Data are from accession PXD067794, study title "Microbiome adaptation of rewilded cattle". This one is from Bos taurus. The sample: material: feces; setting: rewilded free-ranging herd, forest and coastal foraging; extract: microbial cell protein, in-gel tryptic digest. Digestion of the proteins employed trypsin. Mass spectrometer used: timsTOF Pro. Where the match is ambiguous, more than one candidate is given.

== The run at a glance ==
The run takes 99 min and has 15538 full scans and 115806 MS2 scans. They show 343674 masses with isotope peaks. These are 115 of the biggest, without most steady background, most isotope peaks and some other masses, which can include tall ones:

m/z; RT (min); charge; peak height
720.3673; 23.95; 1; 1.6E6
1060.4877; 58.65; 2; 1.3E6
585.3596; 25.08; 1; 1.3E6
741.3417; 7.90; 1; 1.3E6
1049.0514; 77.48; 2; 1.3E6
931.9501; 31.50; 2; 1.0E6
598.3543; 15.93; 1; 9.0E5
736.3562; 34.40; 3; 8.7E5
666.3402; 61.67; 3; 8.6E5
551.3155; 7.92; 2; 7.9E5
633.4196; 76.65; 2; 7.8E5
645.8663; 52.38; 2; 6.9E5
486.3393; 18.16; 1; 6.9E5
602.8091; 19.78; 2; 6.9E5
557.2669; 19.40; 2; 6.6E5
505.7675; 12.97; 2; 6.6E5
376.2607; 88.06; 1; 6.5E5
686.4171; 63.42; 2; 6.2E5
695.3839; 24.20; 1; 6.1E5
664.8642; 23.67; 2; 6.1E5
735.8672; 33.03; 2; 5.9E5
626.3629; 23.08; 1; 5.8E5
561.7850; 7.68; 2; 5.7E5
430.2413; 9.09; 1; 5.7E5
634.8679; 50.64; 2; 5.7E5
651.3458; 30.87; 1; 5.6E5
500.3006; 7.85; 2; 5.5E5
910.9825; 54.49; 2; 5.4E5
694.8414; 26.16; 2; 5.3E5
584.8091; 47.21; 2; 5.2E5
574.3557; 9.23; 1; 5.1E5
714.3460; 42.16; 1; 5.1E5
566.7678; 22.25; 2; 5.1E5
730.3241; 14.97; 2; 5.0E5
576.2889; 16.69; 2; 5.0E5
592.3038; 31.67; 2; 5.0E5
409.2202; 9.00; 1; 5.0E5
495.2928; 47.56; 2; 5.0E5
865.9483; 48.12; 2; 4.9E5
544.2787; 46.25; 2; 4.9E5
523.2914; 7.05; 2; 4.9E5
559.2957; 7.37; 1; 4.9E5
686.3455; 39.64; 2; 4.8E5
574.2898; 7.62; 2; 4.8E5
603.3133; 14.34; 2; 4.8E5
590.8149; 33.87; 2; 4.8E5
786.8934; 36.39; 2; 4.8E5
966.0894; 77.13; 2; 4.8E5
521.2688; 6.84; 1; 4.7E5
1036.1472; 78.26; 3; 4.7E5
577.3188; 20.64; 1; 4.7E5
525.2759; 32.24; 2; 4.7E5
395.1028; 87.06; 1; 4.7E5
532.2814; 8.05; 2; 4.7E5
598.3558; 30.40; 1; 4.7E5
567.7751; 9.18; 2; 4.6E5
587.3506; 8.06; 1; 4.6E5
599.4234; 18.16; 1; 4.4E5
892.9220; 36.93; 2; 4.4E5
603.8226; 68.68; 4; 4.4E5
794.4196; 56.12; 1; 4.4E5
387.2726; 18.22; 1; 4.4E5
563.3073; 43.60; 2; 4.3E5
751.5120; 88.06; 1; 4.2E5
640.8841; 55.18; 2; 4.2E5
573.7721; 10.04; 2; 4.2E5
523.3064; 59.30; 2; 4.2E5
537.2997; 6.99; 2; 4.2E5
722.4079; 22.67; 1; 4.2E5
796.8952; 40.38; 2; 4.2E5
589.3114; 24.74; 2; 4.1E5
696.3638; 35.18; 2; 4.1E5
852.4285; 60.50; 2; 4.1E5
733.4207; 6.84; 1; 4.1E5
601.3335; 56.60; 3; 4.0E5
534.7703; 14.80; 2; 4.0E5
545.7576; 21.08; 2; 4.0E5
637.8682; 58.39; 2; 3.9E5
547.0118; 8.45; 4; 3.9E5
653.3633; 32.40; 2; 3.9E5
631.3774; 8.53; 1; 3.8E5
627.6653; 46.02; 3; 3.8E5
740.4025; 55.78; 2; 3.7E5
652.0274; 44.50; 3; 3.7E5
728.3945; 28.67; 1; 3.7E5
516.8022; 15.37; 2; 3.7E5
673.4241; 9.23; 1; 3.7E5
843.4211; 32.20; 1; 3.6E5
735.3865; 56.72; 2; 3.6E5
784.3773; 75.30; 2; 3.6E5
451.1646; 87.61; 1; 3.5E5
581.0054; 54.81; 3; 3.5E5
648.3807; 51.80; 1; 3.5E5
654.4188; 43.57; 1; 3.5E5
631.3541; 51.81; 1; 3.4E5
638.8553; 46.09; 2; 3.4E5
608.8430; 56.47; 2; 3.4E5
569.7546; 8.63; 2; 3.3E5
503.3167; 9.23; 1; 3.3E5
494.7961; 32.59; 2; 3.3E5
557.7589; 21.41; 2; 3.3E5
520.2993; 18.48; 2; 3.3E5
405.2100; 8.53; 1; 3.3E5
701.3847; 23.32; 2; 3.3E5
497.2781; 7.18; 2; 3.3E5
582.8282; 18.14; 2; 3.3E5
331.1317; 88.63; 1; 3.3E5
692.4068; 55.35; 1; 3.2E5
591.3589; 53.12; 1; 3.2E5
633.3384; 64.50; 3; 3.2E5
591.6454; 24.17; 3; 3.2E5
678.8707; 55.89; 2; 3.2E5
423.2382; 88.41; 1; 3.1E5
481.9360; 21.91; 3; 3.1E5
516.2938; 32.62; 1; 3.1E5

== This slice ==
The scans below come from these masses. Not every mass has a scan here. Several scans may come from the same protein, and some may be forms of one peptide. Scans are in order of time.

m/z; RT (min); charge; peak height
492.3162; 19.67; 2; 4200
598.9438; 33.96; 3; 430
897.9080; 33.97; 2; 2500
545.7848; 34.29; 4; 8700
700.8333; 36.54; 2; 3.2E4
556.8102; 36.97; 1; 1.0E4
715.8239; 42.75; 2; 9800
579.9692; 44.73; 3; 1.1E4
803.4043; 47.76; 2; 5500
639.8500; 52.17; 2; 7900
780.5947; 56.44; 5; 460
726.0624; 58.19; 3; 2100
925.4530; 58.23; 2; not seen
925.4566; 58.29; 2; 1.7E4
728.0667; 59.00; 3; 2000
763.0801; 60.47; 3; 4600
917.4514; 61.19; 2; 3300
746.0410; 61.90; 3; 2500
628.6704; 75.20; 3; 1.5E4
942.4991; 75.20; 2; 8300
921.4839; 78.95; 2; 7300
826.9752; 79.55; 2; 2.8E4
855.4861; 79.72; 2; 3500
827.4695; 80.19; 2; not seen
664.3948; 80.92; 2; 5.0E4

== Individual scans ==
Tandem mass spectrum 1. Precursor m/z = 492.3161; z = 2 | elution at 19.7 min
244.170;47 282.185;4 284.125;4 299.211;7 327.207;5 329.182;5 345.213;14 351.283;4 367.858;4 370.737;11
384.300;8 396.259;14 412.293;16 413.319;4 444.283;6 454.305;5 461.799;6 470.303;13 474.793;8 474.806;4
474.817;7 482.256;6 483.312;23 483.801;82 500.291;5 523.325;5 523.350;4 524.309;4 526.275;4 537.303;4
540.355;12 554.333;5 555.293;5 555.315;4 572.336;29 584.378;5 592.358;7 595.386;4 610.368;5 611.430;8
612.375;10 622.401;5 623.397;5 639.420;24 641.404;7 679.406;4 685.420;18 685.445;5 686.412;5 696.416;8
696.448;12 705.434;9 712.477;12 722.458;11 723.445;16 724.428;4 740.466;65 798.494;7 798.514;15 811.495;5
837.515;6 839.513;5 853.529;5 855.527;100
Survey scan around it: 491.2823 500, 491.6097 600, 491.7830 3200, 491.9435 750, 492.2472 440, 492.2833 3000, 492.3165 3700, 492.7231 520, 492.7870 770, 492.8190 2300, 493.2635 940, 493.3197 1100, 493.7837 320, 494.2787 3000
Likeliest peptide: KGLLQVTPK
Probability correct: 99%
From: Solute carrier family 26 member 3 (SLC26A3, F1N207)
Annotated peaks: {"y2": 244.17, "b3-17": 282.19, "b3": 299.21, "y3-18": 327.21, "int. QVT": 329.18, "y3": 345.21, "b7^2": 370.74, "a4": 384.30, "b4": 412.29, "y4": 444.28, "int. LLQV": 454.31, "parent-18^2": 483.31, "parent-17^2": 483.80, "b5-17": 523.33, "b5": 540.36, "y5-18": 554.33, "y5-17": 555.32, "y5": 572.34, "b6-17": 622.40, "b6": 639.42, "y6": 685.42, "a7": 712.48, "b7-18": 722.46, "b7-17": 723.45, "b7": 740.47, "y7": 798.51, "b8": 837.52, "y8": 855.53}

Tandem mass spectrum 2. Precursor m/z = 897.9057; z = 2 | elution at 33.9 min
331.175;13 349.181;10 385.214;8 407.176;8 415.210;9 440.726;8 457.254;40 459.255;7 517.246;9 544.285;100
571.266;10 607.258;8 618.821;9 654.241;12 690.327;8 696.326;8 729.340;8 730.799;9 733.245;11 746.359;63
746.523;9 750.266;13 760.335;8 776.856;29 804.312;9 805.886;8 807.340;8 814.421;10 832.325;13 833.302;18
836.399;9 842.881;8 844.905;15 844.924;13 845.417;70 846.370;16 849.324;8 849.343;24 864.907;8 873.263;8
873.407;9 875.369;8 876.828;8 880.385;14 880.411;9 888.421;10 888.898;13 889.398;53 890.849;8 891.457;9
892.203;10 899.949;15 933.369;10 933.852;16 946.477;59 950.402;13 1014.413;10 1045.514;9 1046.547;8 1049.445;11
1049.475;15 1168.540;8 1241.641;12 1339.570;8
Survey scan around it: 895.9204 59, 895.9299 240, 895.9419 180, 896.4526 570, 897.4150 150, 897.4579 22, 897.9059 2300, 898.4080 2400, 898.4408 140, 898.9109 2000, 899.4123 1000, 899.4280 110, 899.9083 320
Likeliest peptide: NQYDNDVTVW[+15.9949]SPQGR
Probability correct: 90%
From: Proteasome subunit alpha type-1 (PSMA1, Q3T0X5)
Annotated peaks: {"y4": 457.25, "y5": 544.29, "y6-17": 729.34, "b6-17": 733.25, "y6": 746.36, "b6": 750.27, "y13^2": 776.86, "b7-17": 832.33, "y7": 845.42, "b7": 849.34, "parent-18^2": 888.90, "parent-17^2": 889.40, "b8-17": 933.37, "y8": 946.48, "b8": 950.40, "b9": 1049.45}

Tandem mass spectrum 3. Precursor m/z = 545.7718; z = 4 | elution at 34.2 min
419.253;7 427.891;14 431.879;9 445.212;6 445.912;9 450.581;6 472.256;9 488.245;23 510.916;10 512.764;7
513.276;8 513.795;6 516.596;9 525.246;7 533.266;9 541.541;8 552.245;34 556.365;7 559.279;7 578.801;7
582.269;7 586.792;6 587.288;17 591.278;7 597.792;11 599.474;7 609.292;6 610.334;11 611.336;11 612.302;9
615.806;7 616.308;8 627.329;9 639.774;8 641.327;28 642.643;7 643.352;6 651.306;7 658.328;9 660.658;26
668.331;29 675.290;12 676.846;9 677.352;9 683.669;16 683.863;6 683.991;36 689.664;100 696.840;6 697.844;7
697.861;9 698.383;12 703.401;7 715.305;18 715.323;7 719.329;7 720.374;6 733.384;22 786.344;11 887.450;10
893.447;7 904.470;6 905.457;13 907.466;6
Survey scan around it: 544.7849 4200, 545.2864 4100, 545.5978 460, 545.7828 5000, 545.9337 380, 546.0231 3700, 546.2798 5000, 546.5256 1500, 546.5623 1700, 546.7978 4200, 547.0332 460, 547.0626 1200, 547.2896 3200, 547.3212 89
Likeliest peptide: ISGASEKDIVHSGLAYTM[+15.9949]ER
Probability correct: 90%
From: Glutamate dehydrogenase 1, mitochondrial (GLUD1, P00366)
Annotated peaks: {"b13^3": 427.89, "y4-64": 488.25, "y4": 552.25, "y10-17^2": 582.27, "b13^2": 641.33, "y5-64": 651.31, "y18^3": 660.66, "y19^3": 689.66, "y12^2": 696.84, "b14^2": 697.86, "y5": 715.31, "b15^2": 733.38, "y6": 786.34}

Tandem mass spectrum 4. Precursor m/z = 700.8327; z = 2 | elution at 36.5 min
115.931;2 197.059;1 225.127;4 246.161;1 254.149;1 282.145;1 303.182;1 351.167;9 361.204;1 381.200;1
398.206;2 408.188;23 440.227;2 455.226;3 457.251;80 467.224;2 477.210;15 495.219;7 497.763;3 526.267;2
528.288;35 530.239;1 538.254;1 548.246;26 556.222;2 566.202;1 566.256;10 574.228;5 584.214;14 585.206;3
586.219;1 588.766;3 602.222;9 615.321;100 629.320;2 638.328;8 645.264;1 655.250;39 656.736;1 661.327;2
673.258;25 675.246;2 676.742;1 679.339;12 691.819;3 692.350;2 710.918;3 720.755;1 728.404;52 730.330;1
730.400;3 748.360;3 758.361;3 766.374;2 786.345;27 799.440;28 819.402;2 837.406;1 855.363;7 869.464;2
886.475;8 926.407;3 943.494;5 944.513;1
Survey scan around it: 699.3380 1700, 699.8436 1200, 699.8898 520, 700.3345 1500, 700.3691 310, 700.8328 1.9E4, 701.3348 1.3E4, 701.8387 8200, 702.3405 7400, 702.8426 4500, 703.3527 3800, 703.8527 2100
Likeliest peptide: no peptide assigned

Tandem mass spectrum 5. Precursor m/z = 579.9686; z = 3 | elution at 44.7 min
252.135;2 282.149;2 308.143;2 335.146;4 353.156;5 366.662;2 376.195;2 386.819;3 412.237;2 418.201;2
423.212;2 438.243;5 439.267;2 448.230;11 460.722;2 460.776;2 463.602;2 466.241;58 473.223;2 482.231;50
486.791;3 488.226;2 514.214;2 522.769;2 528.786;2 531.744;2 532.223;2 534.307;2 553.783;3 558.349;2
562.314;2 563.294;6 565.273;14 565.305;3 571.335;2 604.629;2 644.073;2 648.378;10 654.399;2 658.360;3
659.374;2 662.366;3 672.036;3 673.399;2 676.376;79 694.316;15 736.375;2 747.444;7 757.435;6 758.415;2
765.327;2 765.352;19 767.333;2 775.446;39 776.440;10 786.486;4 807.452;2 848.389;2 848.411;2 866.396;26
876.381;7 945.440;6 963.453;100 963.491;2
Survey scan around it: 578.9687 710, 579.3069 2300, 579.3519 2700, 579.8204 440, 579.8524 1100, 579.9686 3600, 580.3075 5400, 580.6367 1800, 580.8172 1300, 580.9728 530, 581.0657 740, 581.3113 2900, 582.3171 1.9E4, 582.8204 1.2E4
Likeliest peptide: HGGTIPIVPTAEFQDR
Probability correct: 99%
From: Glutamate dehydrogenase 1, mitochondrial (GLUD1, P00366)
Annotated peaks: {"b6^2": 282.15, "b4-18": 335.15, "b4": 353.16, "y3": 418.20, "a5": 438.24, "b5-18": 448.23, "b5": 466.24, "y8-18^2": 473.22, "y8^2": 482.23, "b6": 563.29, "y4": 565.27, "a7": 648.38, "b7-18": 658.36, "b7": 676.38, "y5": 694.32, "b8-18": 757.44, "y6": 765.35, "b8": 775.45, "y7-18": 848.39, "y7": 866.40, "y8-18": 945.44, "y8": 963.45}

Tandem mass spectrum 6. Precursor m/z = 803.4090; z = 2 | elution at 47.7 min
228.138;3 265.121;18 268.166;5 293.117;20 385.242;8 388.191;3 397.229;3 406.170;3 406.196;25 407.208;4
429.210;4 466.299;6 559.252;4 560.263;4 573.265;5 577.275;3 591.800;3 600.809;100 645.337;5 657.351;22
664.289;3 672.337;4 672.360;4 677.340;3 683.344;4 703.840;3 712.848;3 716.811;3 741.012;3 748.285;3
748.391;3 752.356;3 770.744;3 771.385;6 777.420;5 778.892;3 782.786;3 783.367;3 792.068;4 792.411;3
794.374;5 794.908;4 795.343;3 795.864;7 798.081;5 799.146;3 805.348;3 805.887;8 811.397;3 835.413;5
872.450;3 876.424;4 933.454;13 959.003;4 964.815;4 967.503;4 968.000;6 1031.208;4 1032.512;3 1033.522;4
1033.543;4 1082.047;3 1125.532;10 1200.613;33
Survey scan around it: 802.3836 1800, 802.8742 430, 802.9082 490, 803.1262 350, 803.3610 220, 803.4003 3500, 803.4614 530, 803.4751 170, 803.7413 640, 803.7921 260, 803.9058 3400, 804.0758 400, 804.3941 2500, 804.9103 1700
Likeliest peptide: LGEW[+15.9949]AVVTGSTDGIGK
Probability correct: 35%
Close rivals: another sequence or form - 65%
From: Very-long-chain 3-oxoacyl-CoA reductase (HSD17B12, F6RBM0), if the peptide is right
Annotated peaks: {"b5": 573.27, "b6": 672.34, "y7": 677.34, "parent-17^2": 794.91, "y9": 835.41, "b8": 872.45, "y11": 1033.54}

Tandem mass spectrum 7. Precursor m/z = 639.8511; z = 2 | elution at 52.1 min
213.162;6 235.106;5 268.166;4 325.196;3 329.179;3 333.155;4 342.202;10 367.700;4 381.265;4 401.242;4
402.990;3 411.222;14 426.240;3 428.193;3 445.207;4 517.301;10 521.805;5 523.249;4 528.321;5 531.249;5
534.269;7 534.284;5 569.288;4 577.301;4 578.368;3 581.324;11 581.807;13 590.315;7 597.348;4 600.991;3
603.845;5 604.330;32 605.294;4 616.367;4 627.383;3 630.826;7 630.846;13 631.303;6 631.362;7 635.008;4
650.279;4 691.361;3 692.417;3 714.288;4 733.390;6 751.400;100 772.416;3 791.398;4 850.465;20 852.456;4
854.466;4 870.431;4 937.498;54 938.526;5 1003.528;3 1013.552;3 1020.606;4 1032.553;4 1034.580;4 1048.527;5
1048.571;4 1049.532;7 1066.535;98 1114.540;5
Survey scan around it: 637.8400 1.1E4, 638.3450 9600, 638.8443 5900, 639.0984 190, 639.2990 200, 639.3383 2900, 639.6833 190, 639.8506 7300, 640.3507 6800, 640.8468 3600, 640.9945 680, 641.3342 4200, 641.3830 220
Likeliest peptide: VLESVFSQIEK
Probability correct: 99%
From: Solute carrier family 26 member 3 (SLC26A3, F1N207)
Annotated peaks: {"b2": 213.16, "int. FS": 235.11, "int. SQI": 329.18, "b3": 342.20, "b4-18": 411.22, "y4": 517.30, "y10-17^2": 581.81, "y10^2": 590.32, "y5": 604.33, "parent-18^2": 630.85, "y6-18": 733.39, "y6": 751.40, "y7": 850.47, "y8": 937.50, "y9-18": 1048.53, "y9-18 iso1": 1049.53, "y9": 1066.54}

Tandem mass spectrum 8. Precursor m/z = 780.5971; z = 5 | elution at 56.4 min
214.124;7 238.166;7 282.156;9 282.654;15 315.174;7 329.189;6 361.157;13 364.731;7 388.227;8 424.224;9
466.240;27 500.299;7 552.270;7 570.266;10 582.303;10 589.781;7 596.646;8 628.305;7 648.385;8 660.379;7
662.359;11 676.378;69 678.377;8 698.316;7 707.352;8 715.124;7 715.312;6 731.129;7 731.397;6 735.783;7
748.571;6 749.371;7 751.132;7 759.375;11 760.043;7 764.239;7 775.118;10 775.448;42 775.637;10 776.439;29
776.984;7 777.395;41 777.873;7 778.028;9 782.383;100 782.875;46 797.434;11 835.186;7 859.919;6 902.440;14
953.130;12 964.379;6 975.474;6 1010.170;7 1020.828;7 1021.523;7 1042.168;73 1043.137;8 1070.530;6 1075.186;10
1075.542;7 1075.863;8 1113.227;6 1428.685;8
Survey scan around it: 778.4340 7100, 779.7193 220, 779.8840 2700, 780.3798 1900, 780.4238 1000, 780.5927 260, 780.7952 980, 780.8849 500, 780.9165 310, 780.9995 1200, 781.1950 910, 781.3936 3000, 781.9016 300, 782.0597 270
Against scan 5, the neutral mass is about 2161.07 Da heavier. Recurring here: that scan's b5, b6^2, b7 and b8.
Likeliest peptide: HGGTIPIVPTAEFQDRISGASEKDIVHSGLAYTM[+15.9949]ER
Probability correct: 60%
Close rivals: another sequence or form - 40%
From: Glutamate dehydrogenase 1, mitochondrial (GLUD1, P00366), if the peptide is right
Annotated peaks: {"b6^2": 282.16, "b8^2": 388.23, "b5": 466.24, "a7": 648.39, "b7": 676.38, "y5": 715.31, "b8": 775.45, "parent-18^5": 776.98, "b15^2": 782.38, "y28^3": 1042.17, "y29^3": 1075.19}

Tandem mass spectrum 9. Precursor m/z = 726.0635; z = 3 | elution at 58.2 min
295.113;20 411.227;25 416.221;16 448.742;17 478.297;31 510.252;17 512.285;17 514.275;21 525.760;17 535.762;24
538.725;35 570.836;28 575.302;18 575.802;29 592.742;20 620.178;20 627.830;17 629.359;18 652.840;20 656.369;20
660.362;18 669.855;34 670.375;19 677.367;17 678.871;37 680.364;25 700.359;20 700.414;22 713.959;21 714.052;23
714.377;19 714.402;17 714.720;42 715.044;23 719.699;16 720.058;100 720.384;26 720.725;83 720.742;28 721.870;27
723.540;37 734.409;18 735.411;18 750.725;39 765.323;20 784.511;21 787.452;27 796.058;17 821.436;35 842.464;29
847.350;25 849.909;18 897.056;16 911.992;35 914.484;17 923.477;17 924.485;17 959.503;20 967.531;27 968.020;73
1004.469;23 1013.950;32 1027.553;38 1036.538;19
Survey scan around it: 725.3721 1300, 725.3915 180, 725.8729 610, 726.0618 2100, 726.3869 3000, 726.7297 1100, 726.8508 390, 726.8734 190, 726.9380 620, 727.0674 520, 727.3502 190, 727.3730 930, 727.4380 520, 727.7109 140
Likeliest peptide: EIIDDKSLIINTSPVEVYK
Probability correct: 90%
From: IQ motif containing GTPase activating protein 2 (IQGAP2, A0AAA9TLU6)
Annotated peaks: {"y7^2": 411.23, "b8-18^2": 448.74, "y9-17^2": 510.25, "b10^2": 570.84, "y10^2": 575.30, "b12-17^2": 669.86, "b6": 714.38, "parent-18^3": 720.06, "parent-17^3": 720.38, "y6": 734.41, "y14-17^2": 787.45, "y7": 821.44, "b8": 914.48, "y17^2": 967.53, "b9": 1027.55, "y9": 1036.54}

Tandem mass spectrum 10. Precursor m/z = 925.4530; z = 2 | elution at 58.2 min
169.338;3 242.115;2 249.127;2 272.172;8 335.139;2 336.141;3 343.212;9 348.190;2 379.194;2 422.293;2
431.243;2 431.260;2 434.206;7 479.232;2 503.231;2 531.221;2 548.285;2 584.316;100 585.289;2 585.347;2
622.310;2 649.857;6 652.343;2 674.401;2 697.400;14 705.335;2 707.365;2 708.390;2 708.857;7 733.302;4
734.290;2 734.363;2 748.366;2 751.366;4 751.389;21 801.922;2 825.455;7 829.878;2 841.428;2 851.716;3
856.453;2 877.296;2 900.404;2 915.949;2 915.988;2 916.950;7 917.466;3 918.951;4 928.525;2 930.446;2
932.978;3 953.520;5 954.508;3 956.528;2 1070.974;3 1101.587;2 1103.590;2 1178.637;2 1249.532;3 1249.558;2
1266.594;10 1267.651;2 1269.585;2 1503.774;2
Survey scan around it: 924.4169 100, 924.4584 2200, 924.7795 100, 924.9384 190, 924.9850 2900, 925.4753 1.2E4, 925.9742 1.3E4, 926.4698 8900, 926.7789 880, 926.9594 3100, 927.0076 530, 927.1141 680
Likeliest peptide: GNYVNW[+15.9949]FQQIPGSAPR
Probability correct: 75%
Close rivals: another sequence or form - 25%
From: Ig lamda chain variable region (A0A6B9SCV7), if the peptide is right
Annotated peaks: {"int. PGS": 242.12, "y2": 272.17, "b3": 335.14, "y3": 343.21, "b4": 434.21, "b5-17": 531.22, "y6": 584.32, "y7": 697.40, "y12^2": 708.86, "b6-17": 733.30, "y8": 825.46, "parent-17^2": 916.95, "y9": 953.52, "b10-17": 1249.56, "b10": 1266.59}

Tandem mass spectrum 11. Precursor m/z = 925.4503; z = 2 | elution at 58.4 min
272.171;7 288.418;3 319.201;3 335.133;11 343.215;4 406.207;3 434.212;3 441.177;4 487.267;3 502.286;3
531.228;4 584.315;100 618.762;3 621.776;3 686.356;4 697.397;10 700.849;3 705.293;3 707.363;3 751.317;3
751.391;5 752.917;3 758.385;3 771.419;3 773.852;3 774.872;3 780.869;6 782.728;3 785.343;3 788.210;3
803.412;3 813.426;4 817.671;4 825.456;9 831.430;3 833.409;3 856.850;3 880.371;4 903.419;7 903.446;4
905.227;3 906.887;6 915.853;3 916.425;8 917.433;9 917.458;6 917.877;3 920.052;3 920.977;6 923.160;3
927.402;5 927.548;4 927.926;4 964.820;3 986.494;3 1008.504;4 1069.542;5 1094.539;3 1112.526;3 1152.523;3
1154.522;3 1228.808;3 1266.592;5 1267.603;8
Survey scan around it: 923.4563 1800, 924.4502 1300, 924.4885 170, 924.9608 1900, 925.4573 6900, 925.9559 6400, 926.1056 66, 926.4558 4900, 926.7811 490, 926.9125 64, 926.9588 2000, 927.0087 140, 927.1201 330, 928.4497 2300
Likeliest peptide: GNYVNW[+15.9949]FQQIPGSAPR
Probability correct: 70%
Close rivals: another sequence or form - 30%
From: Ig lamda chain variable region (A0A6B9SCV7), if the peptide is right
Annotated peaks: {"y2": 272.17, "b3": 335.13, "y3": 343.22, "a4": 406.21, "b4": 434.21, "y5": 487.27, "b5-17": 531.23, "y6": 584.32, "y7": 697.40, "y13^2": 758.39, "y8": 825.46, "b7-17": 880.37, "b10": 1266.59}

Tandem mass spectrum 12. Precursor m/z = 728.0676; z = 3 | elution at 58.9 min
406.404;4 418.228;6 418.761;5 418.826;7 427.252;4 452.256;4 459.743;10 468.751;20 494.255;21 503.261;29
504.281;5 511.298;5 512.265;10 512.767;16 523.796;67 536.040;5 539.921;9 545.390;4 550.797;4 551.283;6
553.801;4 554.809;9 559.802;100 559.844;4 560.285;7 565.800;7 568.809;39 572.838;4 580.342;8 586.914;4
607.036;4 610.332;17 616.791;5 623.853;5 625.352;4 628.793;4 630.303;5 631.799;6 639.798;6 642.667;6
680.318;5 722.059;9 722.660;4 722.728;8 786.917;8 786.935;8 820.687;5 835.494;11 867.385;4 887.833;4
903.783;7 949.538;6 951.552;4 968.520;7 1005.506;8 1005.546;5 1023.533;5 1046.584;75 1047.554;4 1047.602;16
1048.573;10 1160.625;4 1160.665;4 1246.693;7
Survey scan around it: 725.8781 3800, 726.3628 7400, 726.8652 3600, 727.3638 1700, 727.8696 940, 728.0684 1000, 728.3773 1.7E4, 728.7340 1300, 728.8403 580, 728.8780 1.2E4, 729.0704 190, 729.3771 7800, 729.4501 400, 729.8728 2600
Likeliest peptide: RTPAPSPQTSLPNPITYLTK
Probability correct: 90%
From: NADH dehydrogenase [ubiquinone] 1 beta subcomplex subunit 10 (NDUFB10, Q02373)
Annotated peaks: {"b8^2": 418.23, "b9-18^2": 459.74, "b9^2": 468.75, "b10-18^2": 503.26, "b10^2": 512.27, "y9^2": 523.80, "b11-18^2": 559.80, "b11-17^2": 560.29, "b11^2": 568.81, "y10^2": 580.34, "b6": 610.33, "y11^2": 623.85, "y5": 625.35, "parent-18^3": 722.06, "y14^2": 786.94, "y7": 835.49, "y8": 949.54, "b10-18": 1005.51, "b10": 1023.53, "y9": 1046.58, "y11": 1246.69}

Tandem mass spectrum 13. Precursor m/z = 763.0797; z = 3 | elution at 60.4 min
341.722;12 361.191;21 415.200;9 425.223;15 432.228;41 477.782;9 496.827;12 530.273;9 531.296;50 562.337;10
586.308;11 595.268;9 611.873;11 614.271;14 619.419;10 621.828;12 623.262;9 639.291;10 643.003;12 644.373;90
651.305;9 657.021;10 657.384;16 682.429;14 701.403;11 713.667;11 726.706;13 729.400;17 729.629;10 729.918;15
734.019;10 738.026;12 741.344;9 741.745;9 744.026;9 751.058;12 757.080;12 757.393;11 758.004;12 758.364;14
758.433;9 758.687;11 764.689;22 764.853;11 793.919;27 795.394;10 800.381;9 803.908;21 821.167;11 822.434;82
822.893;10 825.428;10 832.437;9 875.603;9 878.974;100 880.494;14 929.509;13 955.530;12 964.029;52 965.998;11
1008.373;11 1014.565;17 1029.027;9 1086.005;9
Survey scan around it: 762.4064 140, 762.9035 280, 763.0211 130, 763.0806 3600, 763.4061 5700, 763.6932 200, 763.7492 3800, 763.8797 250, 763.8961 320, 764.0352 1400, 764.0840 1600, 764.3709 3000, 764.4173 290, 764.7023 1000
Likeliest peptide: FNVAVIGEM[+15.9949]KPGFQAPIIPSR
Probability correct: 90%
From: Solute carrier family 26 member 3 (SLC26A3, F1N207)
Annotated peaks: {"y6^2": 341.72, "b3": 361.19, "b4-17": 415.20, "b4": 432.23, "b5": 531.30, "b6": 644.37, "y6": 682.43, "b7": 701.40, "y13^2": 729.40, "parent-18^3": 757.08, "parent-17^3": 757.39, "y14^2": 793.92, "y15^2": 822.43, "y16^2": 878.97, "y18-17^2": 955.53, "y18^2": 964.03}

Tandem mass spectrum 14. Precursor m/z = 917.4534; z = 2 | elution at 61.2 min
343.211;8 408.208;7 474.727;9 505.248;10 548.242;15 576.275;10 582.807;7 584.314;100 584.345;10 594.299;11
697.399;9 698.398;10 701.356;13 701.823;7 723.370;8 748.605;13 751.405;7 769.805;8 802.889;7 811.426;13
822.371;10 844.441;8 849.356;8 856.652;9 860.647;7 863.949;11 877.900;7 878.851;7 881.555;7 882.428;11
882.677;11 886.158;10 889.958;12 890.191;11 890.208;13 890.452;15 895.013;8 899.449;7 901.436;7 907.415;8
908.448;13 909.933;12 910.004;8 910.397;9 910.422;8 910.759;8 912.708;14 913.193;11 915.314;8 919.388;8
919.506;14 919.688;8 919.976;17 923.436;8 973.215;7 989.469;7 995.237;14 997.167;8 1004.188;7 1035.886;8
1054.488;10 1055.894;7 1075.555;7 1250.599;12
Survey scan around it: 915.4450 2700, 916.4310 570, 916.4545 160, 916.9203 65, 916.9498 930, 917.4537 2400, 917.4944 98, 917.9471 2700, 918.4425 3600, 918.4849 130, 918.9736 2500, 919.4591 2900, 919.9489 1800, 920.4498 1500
Likeliest peptide: GNYVNWFQQIPGSAPR
Probability correct: 90%
From: Ig lamda chain variable region (A0A6B9SCV7)
Annotated peaks: {"y3": 343.21, "b5": 548.24, "y6": 584.31, "y7": 697.40, "parent-18^2": 908.45, "b10": 1250.60}

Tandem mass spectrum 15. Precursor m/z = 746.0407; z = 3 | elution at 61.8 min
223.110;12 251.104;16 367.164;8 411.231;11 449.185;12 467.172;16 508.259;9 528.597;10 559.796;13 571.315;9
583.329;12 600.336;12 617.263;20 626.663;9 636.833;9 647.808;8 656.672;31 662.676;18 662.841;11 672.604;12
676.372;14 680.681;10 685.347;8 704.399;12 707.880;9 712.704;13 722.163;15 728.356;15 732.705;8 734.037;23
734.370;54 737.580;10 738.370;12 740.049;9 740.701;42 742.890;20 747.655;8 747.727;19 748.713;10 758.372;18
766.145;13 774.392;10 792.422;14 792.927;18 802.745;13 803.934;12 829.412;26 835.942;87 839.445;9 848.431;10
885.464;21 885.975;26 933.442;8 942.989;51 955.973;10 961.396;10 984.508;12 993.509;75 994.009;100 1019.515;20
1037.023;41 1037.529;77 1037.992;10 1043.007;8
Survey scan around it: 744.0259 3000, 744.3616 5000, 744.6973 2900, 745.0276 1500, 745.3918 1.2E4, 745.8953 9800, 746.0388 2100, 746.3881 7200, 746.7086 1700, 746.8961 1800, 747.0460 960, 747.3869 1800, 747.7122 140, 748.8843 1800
Likeliest peptide: YSTDVSVDEVKALASLM[+15.9949]TYK
Probability correct: 99%
From: Glutamate dehydrogenase 1, mitochondrial (GLUD1, P00366)
Annotated peaks: {"a2": 223.11, "b2": 251.10, "y3": 411.23, "b4": 467.17, "y10^2": 571.32, "b12^2": 647.81, "y18^3": 662.68, "y12-18^2": 676.37, "y13-17^2": 734.37, "parent-18^3": 740.05, "y13^2": 742.89, "y6": 758.37, "b15-18^2": 774.39, "y14^2": 792.42, "y14^2 iso1": 792.93, "y15-64^2": 803.93, "y7": 829.41, "y15^2": 835.94, "y16^2": 885.46, "y17^2": 942.99, "y18-18^2": 984.51, "y18^2": 993.51, "y18^2 iso1": 994.01, "y19^2": 1037.02, "y19^2 iso1": 1037.53}

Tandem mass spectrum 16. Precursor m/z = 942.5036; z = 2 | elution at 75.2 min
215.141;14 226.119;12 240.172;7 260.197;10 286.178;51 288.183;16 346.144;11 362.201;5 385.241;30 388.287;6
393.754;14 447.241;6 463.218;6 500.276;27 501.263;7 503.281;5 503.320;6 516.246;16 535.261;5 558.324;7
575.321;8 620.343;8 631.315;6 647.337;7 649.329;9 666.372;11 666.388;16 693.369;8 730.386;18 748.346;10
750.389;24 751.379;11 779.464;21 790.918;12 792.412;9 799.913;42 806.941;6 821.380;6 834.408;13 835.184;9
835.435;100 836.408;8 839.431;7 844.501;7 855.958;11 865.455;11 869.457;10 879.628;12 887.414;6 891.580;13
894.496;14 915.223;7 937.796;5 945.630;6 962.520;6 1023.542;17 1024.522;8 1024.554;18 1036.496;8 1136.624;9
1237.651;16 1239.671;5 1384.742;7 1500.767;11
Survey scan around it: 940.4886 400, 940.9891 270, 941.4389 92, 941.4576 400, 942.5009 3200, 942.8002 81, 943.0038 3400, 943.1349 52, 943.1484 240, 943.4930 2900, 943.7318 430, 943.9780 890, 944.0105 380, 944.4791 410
Likeliest peptide: TIAVDFTLEDIYDKIK
Probability correct: 99%
From: Very-long-chain 3-oxoacyl-CoA reductase (HSD17B12, F6RBM0)
Annotated peaks: {"b2": 215.14, "y2": 260.20, "b3": 286.18, "b4": 385.24, "y3": 388.29, "int. VDFT": 463.22, "b5": 500.28, "y4": 503.32, "b6": 647.34, "y5": 666.39, "b7-18": 730.39, "y12^2": 750.39, "y6": 779.46, "y13-18^2": 790.92, "y13^2": 799.91, "y14^2": 835.44, "b15^2": 869.46, "y7": 894.50, "y8": 1023.54, "y8 iso1": 1024.55, "y9": 1136.62, "y10": 1237.65, "y11": 1384.74}

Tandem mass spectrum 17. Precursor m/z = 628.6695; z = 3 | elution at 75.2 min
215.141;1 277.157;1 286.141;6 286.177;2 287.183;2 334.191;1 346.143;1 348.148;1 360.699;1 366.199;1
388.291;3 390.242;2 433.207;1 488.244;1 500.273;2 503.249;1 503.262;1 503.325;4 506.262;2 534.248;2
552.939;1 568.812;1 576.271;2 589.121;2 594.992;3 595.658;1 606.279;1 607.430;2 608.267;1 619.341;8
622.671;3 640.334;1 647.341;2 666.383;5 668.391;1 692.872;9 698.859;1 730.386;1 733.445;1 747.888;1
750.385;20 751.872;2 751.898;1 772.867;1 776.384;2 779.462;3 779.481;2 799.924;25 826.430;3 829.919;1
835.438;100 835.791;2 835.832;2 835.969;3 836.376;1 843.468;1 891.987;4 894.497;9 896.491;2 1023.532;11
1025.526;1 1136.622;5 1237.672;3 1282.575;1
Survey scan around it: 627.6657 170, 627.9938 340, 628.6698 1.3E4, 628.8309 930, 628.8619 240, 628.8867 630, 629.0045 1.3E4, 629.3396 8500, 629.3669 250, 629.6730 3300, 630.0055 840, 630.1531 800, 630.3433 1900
The same neutral mass as scan 16, at another charge and at about the same time. Shared peaks include that scan's y6, y7, y8, y9, y10, y12^2, y13^2 and y14^2.
Likeliest peptide: TIAVDFTLEDIYDKIK
Probability correct: 99%
From: Very-long-chain 3-oxoacyl-CoA reductase (HSD17B12, F6RBM0)
Annotated peaks: {"b2": 215.14, "int. IY": 277.16, "int. AVD": 286.14, "b3": 286.18, "y3": 388.29, "y6^2": 390.24, "int. AVDF": 433.21, "b5": 500.27, "y8-18^2": 503.26, "y4": 503.33, "y9^2": 568.81, "y15^3": 594.99, "y10^2": 619.34, "parent-18^3": 622.67, "b6": 647.34, "y5": 666.38, "y11^2": 692.87, "b7-18": 730.39, "y12^2": 750.39, "y6": 779.46, "y13^2": 799.92, "y14-18^2": 826.43, "y14^2": 835.44, "b8-18": 843.47, "y15^2": 891.99, "y7": 894.50, "y8": 1023.53, "y9": 1136.62, "y10": 1237.67}

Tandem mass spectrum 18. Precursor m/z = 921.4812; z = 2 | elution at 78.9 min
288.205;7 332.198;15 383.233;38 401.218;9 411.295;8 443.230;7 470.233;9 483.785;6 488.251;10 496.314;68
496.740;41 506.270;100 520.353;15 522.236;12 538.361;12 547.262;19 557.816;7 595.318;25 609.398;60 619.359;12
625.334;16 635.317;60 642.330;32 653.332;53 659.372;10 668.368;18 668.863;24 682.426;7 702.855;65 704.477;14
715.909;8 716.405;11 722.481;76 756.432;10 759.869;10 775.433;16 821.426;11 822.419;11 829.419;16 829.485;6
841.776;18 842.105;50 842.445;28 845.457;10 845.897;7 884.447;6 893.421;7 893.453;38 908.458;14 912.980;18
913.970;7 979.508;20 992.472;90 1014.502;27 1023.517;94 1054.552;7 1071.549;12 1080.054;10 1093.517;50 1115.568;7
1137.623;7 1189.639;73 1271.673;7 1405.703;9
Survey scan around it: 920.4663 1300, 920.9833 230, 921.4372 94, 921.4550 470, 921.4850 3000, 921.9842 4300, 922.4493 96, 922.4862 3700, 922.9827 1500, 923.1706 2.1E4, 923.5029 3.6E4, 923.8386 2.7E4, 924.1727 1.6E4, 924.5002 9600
Likeliest peptide: IAFSSFPIASW[+15.9949]LPAYR
Probability correct: 75%
Close rivals: another sequence or form - 25%
From: Solute carrier family 26 member 3 (SLC26A3, F1N207), if the peptide is right
Annotated peaks: {"b3": 332.20, "b4-18": 401.22, "b5-18": 488.25, "b5": 506.27, "y10^2": 595.32, "y5": 619.36, "a6": 625.33, "b6-18": 635.32, "b6": 653.33, "y11^2": 668.86, "y6": 821.43, "y14^2": 829.42, "b8-18": 845.46, "y7": 908.46, "parent-17^2": 912.98, "y8": 979.51, "y10": 1189.64, "y12-18": 1405.70}

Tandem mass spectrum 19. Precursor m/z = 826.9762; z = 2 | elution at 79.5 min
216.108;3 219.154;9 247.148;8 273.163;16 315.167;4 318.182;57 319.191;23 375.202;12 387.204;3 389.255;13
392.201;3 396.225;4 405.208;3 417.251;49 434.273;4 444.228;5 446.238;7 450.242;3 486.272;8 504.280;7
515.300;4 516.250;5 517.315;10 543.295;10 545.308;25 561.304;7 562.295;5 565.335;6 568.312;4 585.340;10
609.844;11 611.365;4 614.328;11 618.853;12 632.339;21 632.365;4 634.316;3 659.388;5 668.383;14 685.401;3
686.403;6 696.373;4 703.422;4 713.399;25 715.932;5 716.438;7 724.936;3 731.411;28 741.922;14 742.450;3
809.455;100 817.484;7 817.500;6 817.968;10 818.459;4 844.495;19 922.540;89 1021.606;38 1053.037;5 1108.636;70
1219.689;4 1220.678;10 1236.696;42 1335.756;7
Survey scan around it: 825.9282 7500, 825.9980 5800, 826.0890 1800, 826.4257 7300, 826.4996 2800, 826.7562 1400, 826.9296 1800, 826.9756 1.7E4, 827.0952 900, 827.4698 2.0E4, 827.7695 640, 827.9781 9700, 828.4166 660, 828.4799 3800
Likeliest peptide: GIFVQSVLPFFVATK
Probability correct: 99%
From: Very-long-chain 3-oxoacyl-CoA reductase (HSD17B12, F6RBM0)
Annotated peaks: {"int. VQS": 315.17, "b3": 318.18, "int. FVQ": 375.20, "a4": 389.26, "y7-18^2": 396.23, "b4": 417.25, "a5": 517.32, "b5": 545.31, "y5": 565.34, "y11-18^2": 609.84, "b6-18": 614.33, "y11^2": 618.85, "b6": 632.34, "y12-18^2": 659.39, "y12^2": 668.38, "b7-18": 713.40, "b7": 731.41, "y13^2": 741.92, "y7": 809.46, "parent-18^2": 817.97, "parent-17^2": 818.46, "b8": 844.50, "y8": 922.54, "y9": 1021.61, "y10": 1108.64, "y11": 1236.70, "y12": 1335.76}

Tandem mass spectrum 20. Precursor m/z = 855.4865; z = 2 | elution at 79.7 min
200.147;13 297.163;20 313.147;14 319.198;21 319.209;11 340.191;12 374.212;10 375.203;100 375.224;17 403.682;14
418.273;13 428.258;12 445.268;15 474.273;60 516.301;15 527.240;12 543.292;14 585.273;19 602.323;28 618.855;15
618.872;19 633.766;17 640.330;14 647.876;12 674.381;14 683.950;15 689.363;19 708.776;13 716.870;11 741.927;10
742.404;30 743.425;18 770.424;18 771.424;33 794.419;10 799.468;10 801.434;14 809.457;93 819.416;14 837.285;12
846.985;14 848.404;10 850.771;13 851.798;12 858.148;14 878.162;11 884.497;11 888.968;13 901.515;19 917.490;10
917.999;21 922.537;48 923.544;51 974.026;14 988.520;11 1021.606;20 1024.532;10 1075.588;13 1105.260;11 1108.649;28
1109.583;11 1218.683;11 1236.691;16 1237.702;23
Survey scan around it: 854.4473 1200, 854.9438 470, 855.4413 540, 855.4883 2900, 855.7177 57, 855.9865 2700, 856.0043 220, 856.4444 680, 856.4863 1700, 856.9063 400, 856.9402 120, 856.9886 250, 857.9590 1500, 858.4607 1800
Compared with scan 19, this peptide measures about 57.02 Da heavier. Recurring here: that scan's y7, y8, y9, y10, y11, y11^2 and y13^2. Shifted by that mass: that scan's b3 to 375.20, b4 to 474.27, b5 to 602.32, b6 to 689.36, b8 to 901.52.
Likeliest peptide: [+57.0215]-GIFVQSVLPFFVATK
Probability correct: 75%
Close rivals: another sequence or form - 25%
From: Very-long-chain 3-oxoacyl-CoA reductase (HSD17B12, F6RBM0), if the peptide is right
Annotated peaks: {"y3": 319.20, "b3": 375.20, "y4": 418.27, "b4": 474.27, "b5": 602.32, "y11^2": 618.86, "b6": 689.36, "y13^2": 741.93, "b7-18": 770.42, "y7": 809.46, "parent-17^2": 846.99, "b8-17": 884.50, "b8": 901.52, "y8": 922.54, "y8 iso1": 923.54, "y9": 1021.61, "y10": 1108.65, "y11-18": 1218.68, "y11": 1236.69, "y11 iso1": 1237.70}

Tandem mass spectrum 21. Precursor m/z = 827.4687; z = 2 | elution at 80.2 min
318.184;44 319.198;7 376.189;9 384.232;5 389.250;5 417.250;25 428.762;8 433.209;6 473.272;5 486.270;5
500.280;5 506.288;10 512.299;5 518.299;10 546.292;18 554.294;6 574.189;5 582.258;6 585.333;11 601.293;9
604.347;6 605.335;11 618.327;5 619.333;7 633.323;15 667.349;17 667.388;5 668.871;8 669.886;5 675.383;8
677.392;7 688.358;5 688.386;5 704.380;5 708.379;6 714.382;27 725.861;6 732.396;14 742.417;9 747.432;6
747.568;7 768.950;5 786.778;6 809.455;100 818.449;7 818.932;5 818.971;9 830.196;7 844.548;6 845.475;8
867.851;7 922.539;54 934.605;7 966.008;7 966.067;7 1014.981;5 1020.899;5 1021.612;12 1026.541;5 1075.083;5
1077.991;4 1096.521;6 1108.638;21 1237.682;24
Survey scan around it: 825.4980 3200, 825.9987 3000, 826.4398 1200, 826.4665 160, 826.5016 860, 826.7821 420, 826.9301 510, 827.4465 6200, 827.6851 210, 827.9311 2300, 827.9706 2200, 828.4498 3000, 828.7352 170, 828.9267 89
Against scan 19, this peptide measures about 0.99 Da heavier. The peaks in common include scan 19's b3, b4, y7, y8, y9 and y10. Shifted by that mass: that scan's b5 to 546.29, b6 to 633.32, b7 to 732.40, b8 to 845.48, y11 to 1237.68.
Likeliest peptide: GIFVQ[+0.9840]SVLPFFVATK
Probability correct: 99%
From: Very-long-chain 3-oxoacyl-CoA reductase (HSD17B12, F6RBM0)
Annotated peaks: {"b3": 318.18, "y3": 319.20, "int. FVQ[+0.9840]": 376.19, "b4": 417.25, "a5": 518.30, "b5": 546.29, "b6": 633.32, "b7-18": 714.38, "b7": 732.40, "y13^2": 742.42, "y7": 809.46, "b8": 845.48, "y8": 922.54, "y9": 1021.61, "y10": 1108.64, "y11": 1237.68}

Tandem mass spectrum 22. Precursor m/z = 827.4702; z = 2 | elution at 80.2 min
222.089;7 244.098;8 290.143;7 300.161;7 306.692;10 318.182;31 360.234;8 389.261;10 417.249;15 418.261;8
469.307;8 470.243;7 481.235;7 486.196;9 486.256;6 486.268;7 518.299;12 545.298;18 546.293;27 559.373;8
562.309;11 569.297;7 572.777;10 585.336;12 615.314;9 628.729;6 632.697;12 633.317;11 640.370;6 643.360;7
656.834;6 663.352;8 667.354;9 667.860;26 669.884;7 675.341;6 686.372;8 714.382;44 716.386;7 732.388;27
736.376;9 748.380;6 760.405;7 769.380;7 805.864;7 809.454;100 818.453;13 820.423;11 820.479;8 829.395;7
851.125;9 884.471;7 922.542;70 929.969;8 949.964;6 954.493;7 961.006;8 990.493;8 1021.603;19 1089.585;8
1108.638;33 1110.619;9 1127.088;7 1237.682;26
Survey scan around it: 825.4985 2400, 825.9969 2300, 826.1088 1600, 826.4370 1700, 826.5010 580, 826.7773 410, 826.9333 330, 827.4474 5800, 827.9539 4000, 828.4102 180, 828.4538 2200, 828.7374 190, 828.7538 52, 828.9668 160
Same precursor as scan 21 and at about the same time. The peaks in common include that scan's b5, b6, b7, y7, y8, y9, y10 and y11.
Likeliest peptide: GIFVQ[+0.9840]SVLPFFVATK
Probability correct: 99%
From: Very-long-chain 3-oxoacyl-CoA reductase (HSD17B12, F6RBM0)
Annotated peaks: {"b3": 318.18, "b4": 417.25, "y4": 418.26, "a5": 518.30, "b5": 546.29, "b6-18": 615.31, "b6": 633.32, "int. PFFVAT": 663.35, "b7-18": 714.38, "b7": 732.39, "y7": 809.45, "parent-18^2": 818.45, "y8": 922.54, "y9": 1021.60, "b10": 1089.59, "y10": 1108.64, "y11": 1237.68}

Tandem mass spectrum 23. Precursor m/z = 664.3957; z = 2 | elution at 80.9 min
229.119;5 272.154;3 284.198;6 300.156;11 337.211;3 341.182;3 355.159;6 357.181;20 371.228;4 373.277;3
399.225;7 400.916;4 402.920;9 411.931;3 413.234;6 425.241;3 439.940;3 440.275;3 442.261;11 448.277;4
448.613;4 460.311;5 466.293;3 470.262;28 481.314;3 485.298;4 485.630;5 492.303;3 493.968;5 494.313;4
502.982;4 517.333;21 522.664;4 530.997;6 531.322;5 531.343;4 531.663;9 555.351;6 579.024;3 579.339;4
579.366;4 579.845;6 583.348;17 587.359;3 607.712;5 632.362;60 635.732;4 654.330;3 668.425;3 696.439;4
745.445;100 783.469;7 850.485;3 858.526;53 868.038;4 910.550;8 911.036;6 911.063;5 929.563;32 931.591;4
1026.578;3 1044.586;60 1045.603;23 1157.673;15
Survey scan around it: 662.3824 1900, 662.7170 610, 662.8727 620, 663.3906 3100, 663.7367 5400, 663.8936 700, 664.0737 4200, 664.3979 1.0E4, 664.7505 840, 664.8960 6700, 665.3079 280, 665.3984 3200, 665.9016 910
Likeliest peptide: [+57.0215]-LIDAIGFRPLR
Probability correct: 85%
Close rivals: another sequence or form - 15%
From: Solute carrier family 26 member 3 (SLC26A3, F1N207)
Annotated peaks: {"int. ID": 229.12, "b2": 284.20, "int. IDA": 300.16, "a3": 371.23, "b3": 399.23, "a4": 442.26, "b4": 470.26, "a5": 555.35, "y10^2": 579.34, "y10^2 iso1": 579.85, "b5": 583.35, "y6": 745.45, "y7": 858.53, "y8": 929.56, "y9-18": 1026.58, "y9": 1044.59, "y10": 1157.67}

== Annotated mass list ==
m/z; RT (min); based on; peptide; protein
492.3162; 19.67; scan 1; KGLLQVTPK; SLC26A3
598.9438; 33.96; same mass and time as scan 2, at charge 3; NQYDNDVTVW[+15.9949]SPQGR; PSMA1
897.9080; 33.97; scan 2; NQYDNDVTVW[+15.9949]SPQGR; PSMA1
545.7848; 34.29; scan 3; ISGASEKDIVHSGLAYTM[+15.9949]ER; GLUD1
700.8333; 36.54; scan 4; unassigned; -
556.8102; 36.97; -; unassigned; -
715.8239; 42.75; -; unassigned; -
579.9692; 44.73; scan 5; HGGTIPIVPTAEFQDR; GLUD1
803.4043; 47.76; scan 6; LGEW[+15.9949]AVVTGSTDGIGK (only a guess); HSD17B12, if the peptide is right
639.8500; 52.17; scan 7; VLESVFSQIEK; SLC26A3
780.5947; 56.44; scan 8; HGGTIPIVPTAEFQDRISGASEKDIVHSGLAYTM[+15.9949]ER (uncertain); GLUD1, if the peptide is right
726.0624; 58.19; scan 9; EIIDDKSLIINTSPVEVYK; IQGAP2
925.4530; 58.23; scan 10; GNYVNW[+15.9949]FQQIPGSAPR (uncertain); Ig lamda chain variable region (A0A6B9SCV7), if the peptide is right
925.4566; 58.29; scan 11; GNYVNW[+15.9949]FQQIPGSAPR (uncertain); Ig lamda chain variable region (A0A6B9SCV7), if the peptide is right
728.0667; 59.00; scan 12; RTPAPSPQTSLPNPITYLTK; NDUFB10
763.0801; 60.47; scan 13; FNVAVIGEM[+15.9949]KPGFQAPIIPSR; SLC26A3
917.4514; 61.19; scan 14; GNYVNWFQQIPGSAPR; Ig lamda chain variable region (A0A6B9SCV7)
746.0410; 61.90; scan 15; YSTDVSVDEVKALASLM[+15.9949]TYK; GLUD1
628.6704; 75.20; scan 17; TIAVDFTLEDIYDKIK; HSD17B12
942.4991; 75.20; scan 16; TIAVDFTLEDIYDKIK; HSD17B12
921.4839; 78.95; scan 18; IAFSSFPIASW[+15.9949]LPAYR (uncertain); SLC26A3, if the peptide is right
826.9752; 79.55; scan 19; GIFVQSVLPFFVATK; HSD17B12
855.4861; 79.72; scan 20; [+57.0215]-GIFVQSVLPFFVATK (uncertain); HSD17B12, if the peptide is right
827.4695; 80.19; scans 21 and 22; GIFVQ[+0.9840]SVLPFFVATK; HSD17B12
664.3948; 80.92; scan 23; [+57.0215]-LIDAIGFRPLR; SLC26A3

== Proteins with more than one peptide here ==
- Scans 1, 7, 13 and 23: 4 peptides of Solute carrier family 26 member 3 (SLC26A3, F1N207). These scans cover residues 241-251, 308-328, 551-561 and 579-587 of its 760 residues. Scan 18 may belong here too.
- Scans 3, 5 and 15: 3 peptides of Glutamate dehydrogenase 1, mitochondrial (GLUD1, P00366). These scans cover residues 152-171 and 481-516 of its 558 residues. Scan 8 may belong here too.
- Scans 16, 17, 19, 21 and 22: 2 peptides of Very-long-chain 3-oxoacyl-CoA reductase (HSD17B12, F6RBM0). These scans cover residues 162-177 and 282-296 of its 370 residues. Scans 6 and 20 may belong here too.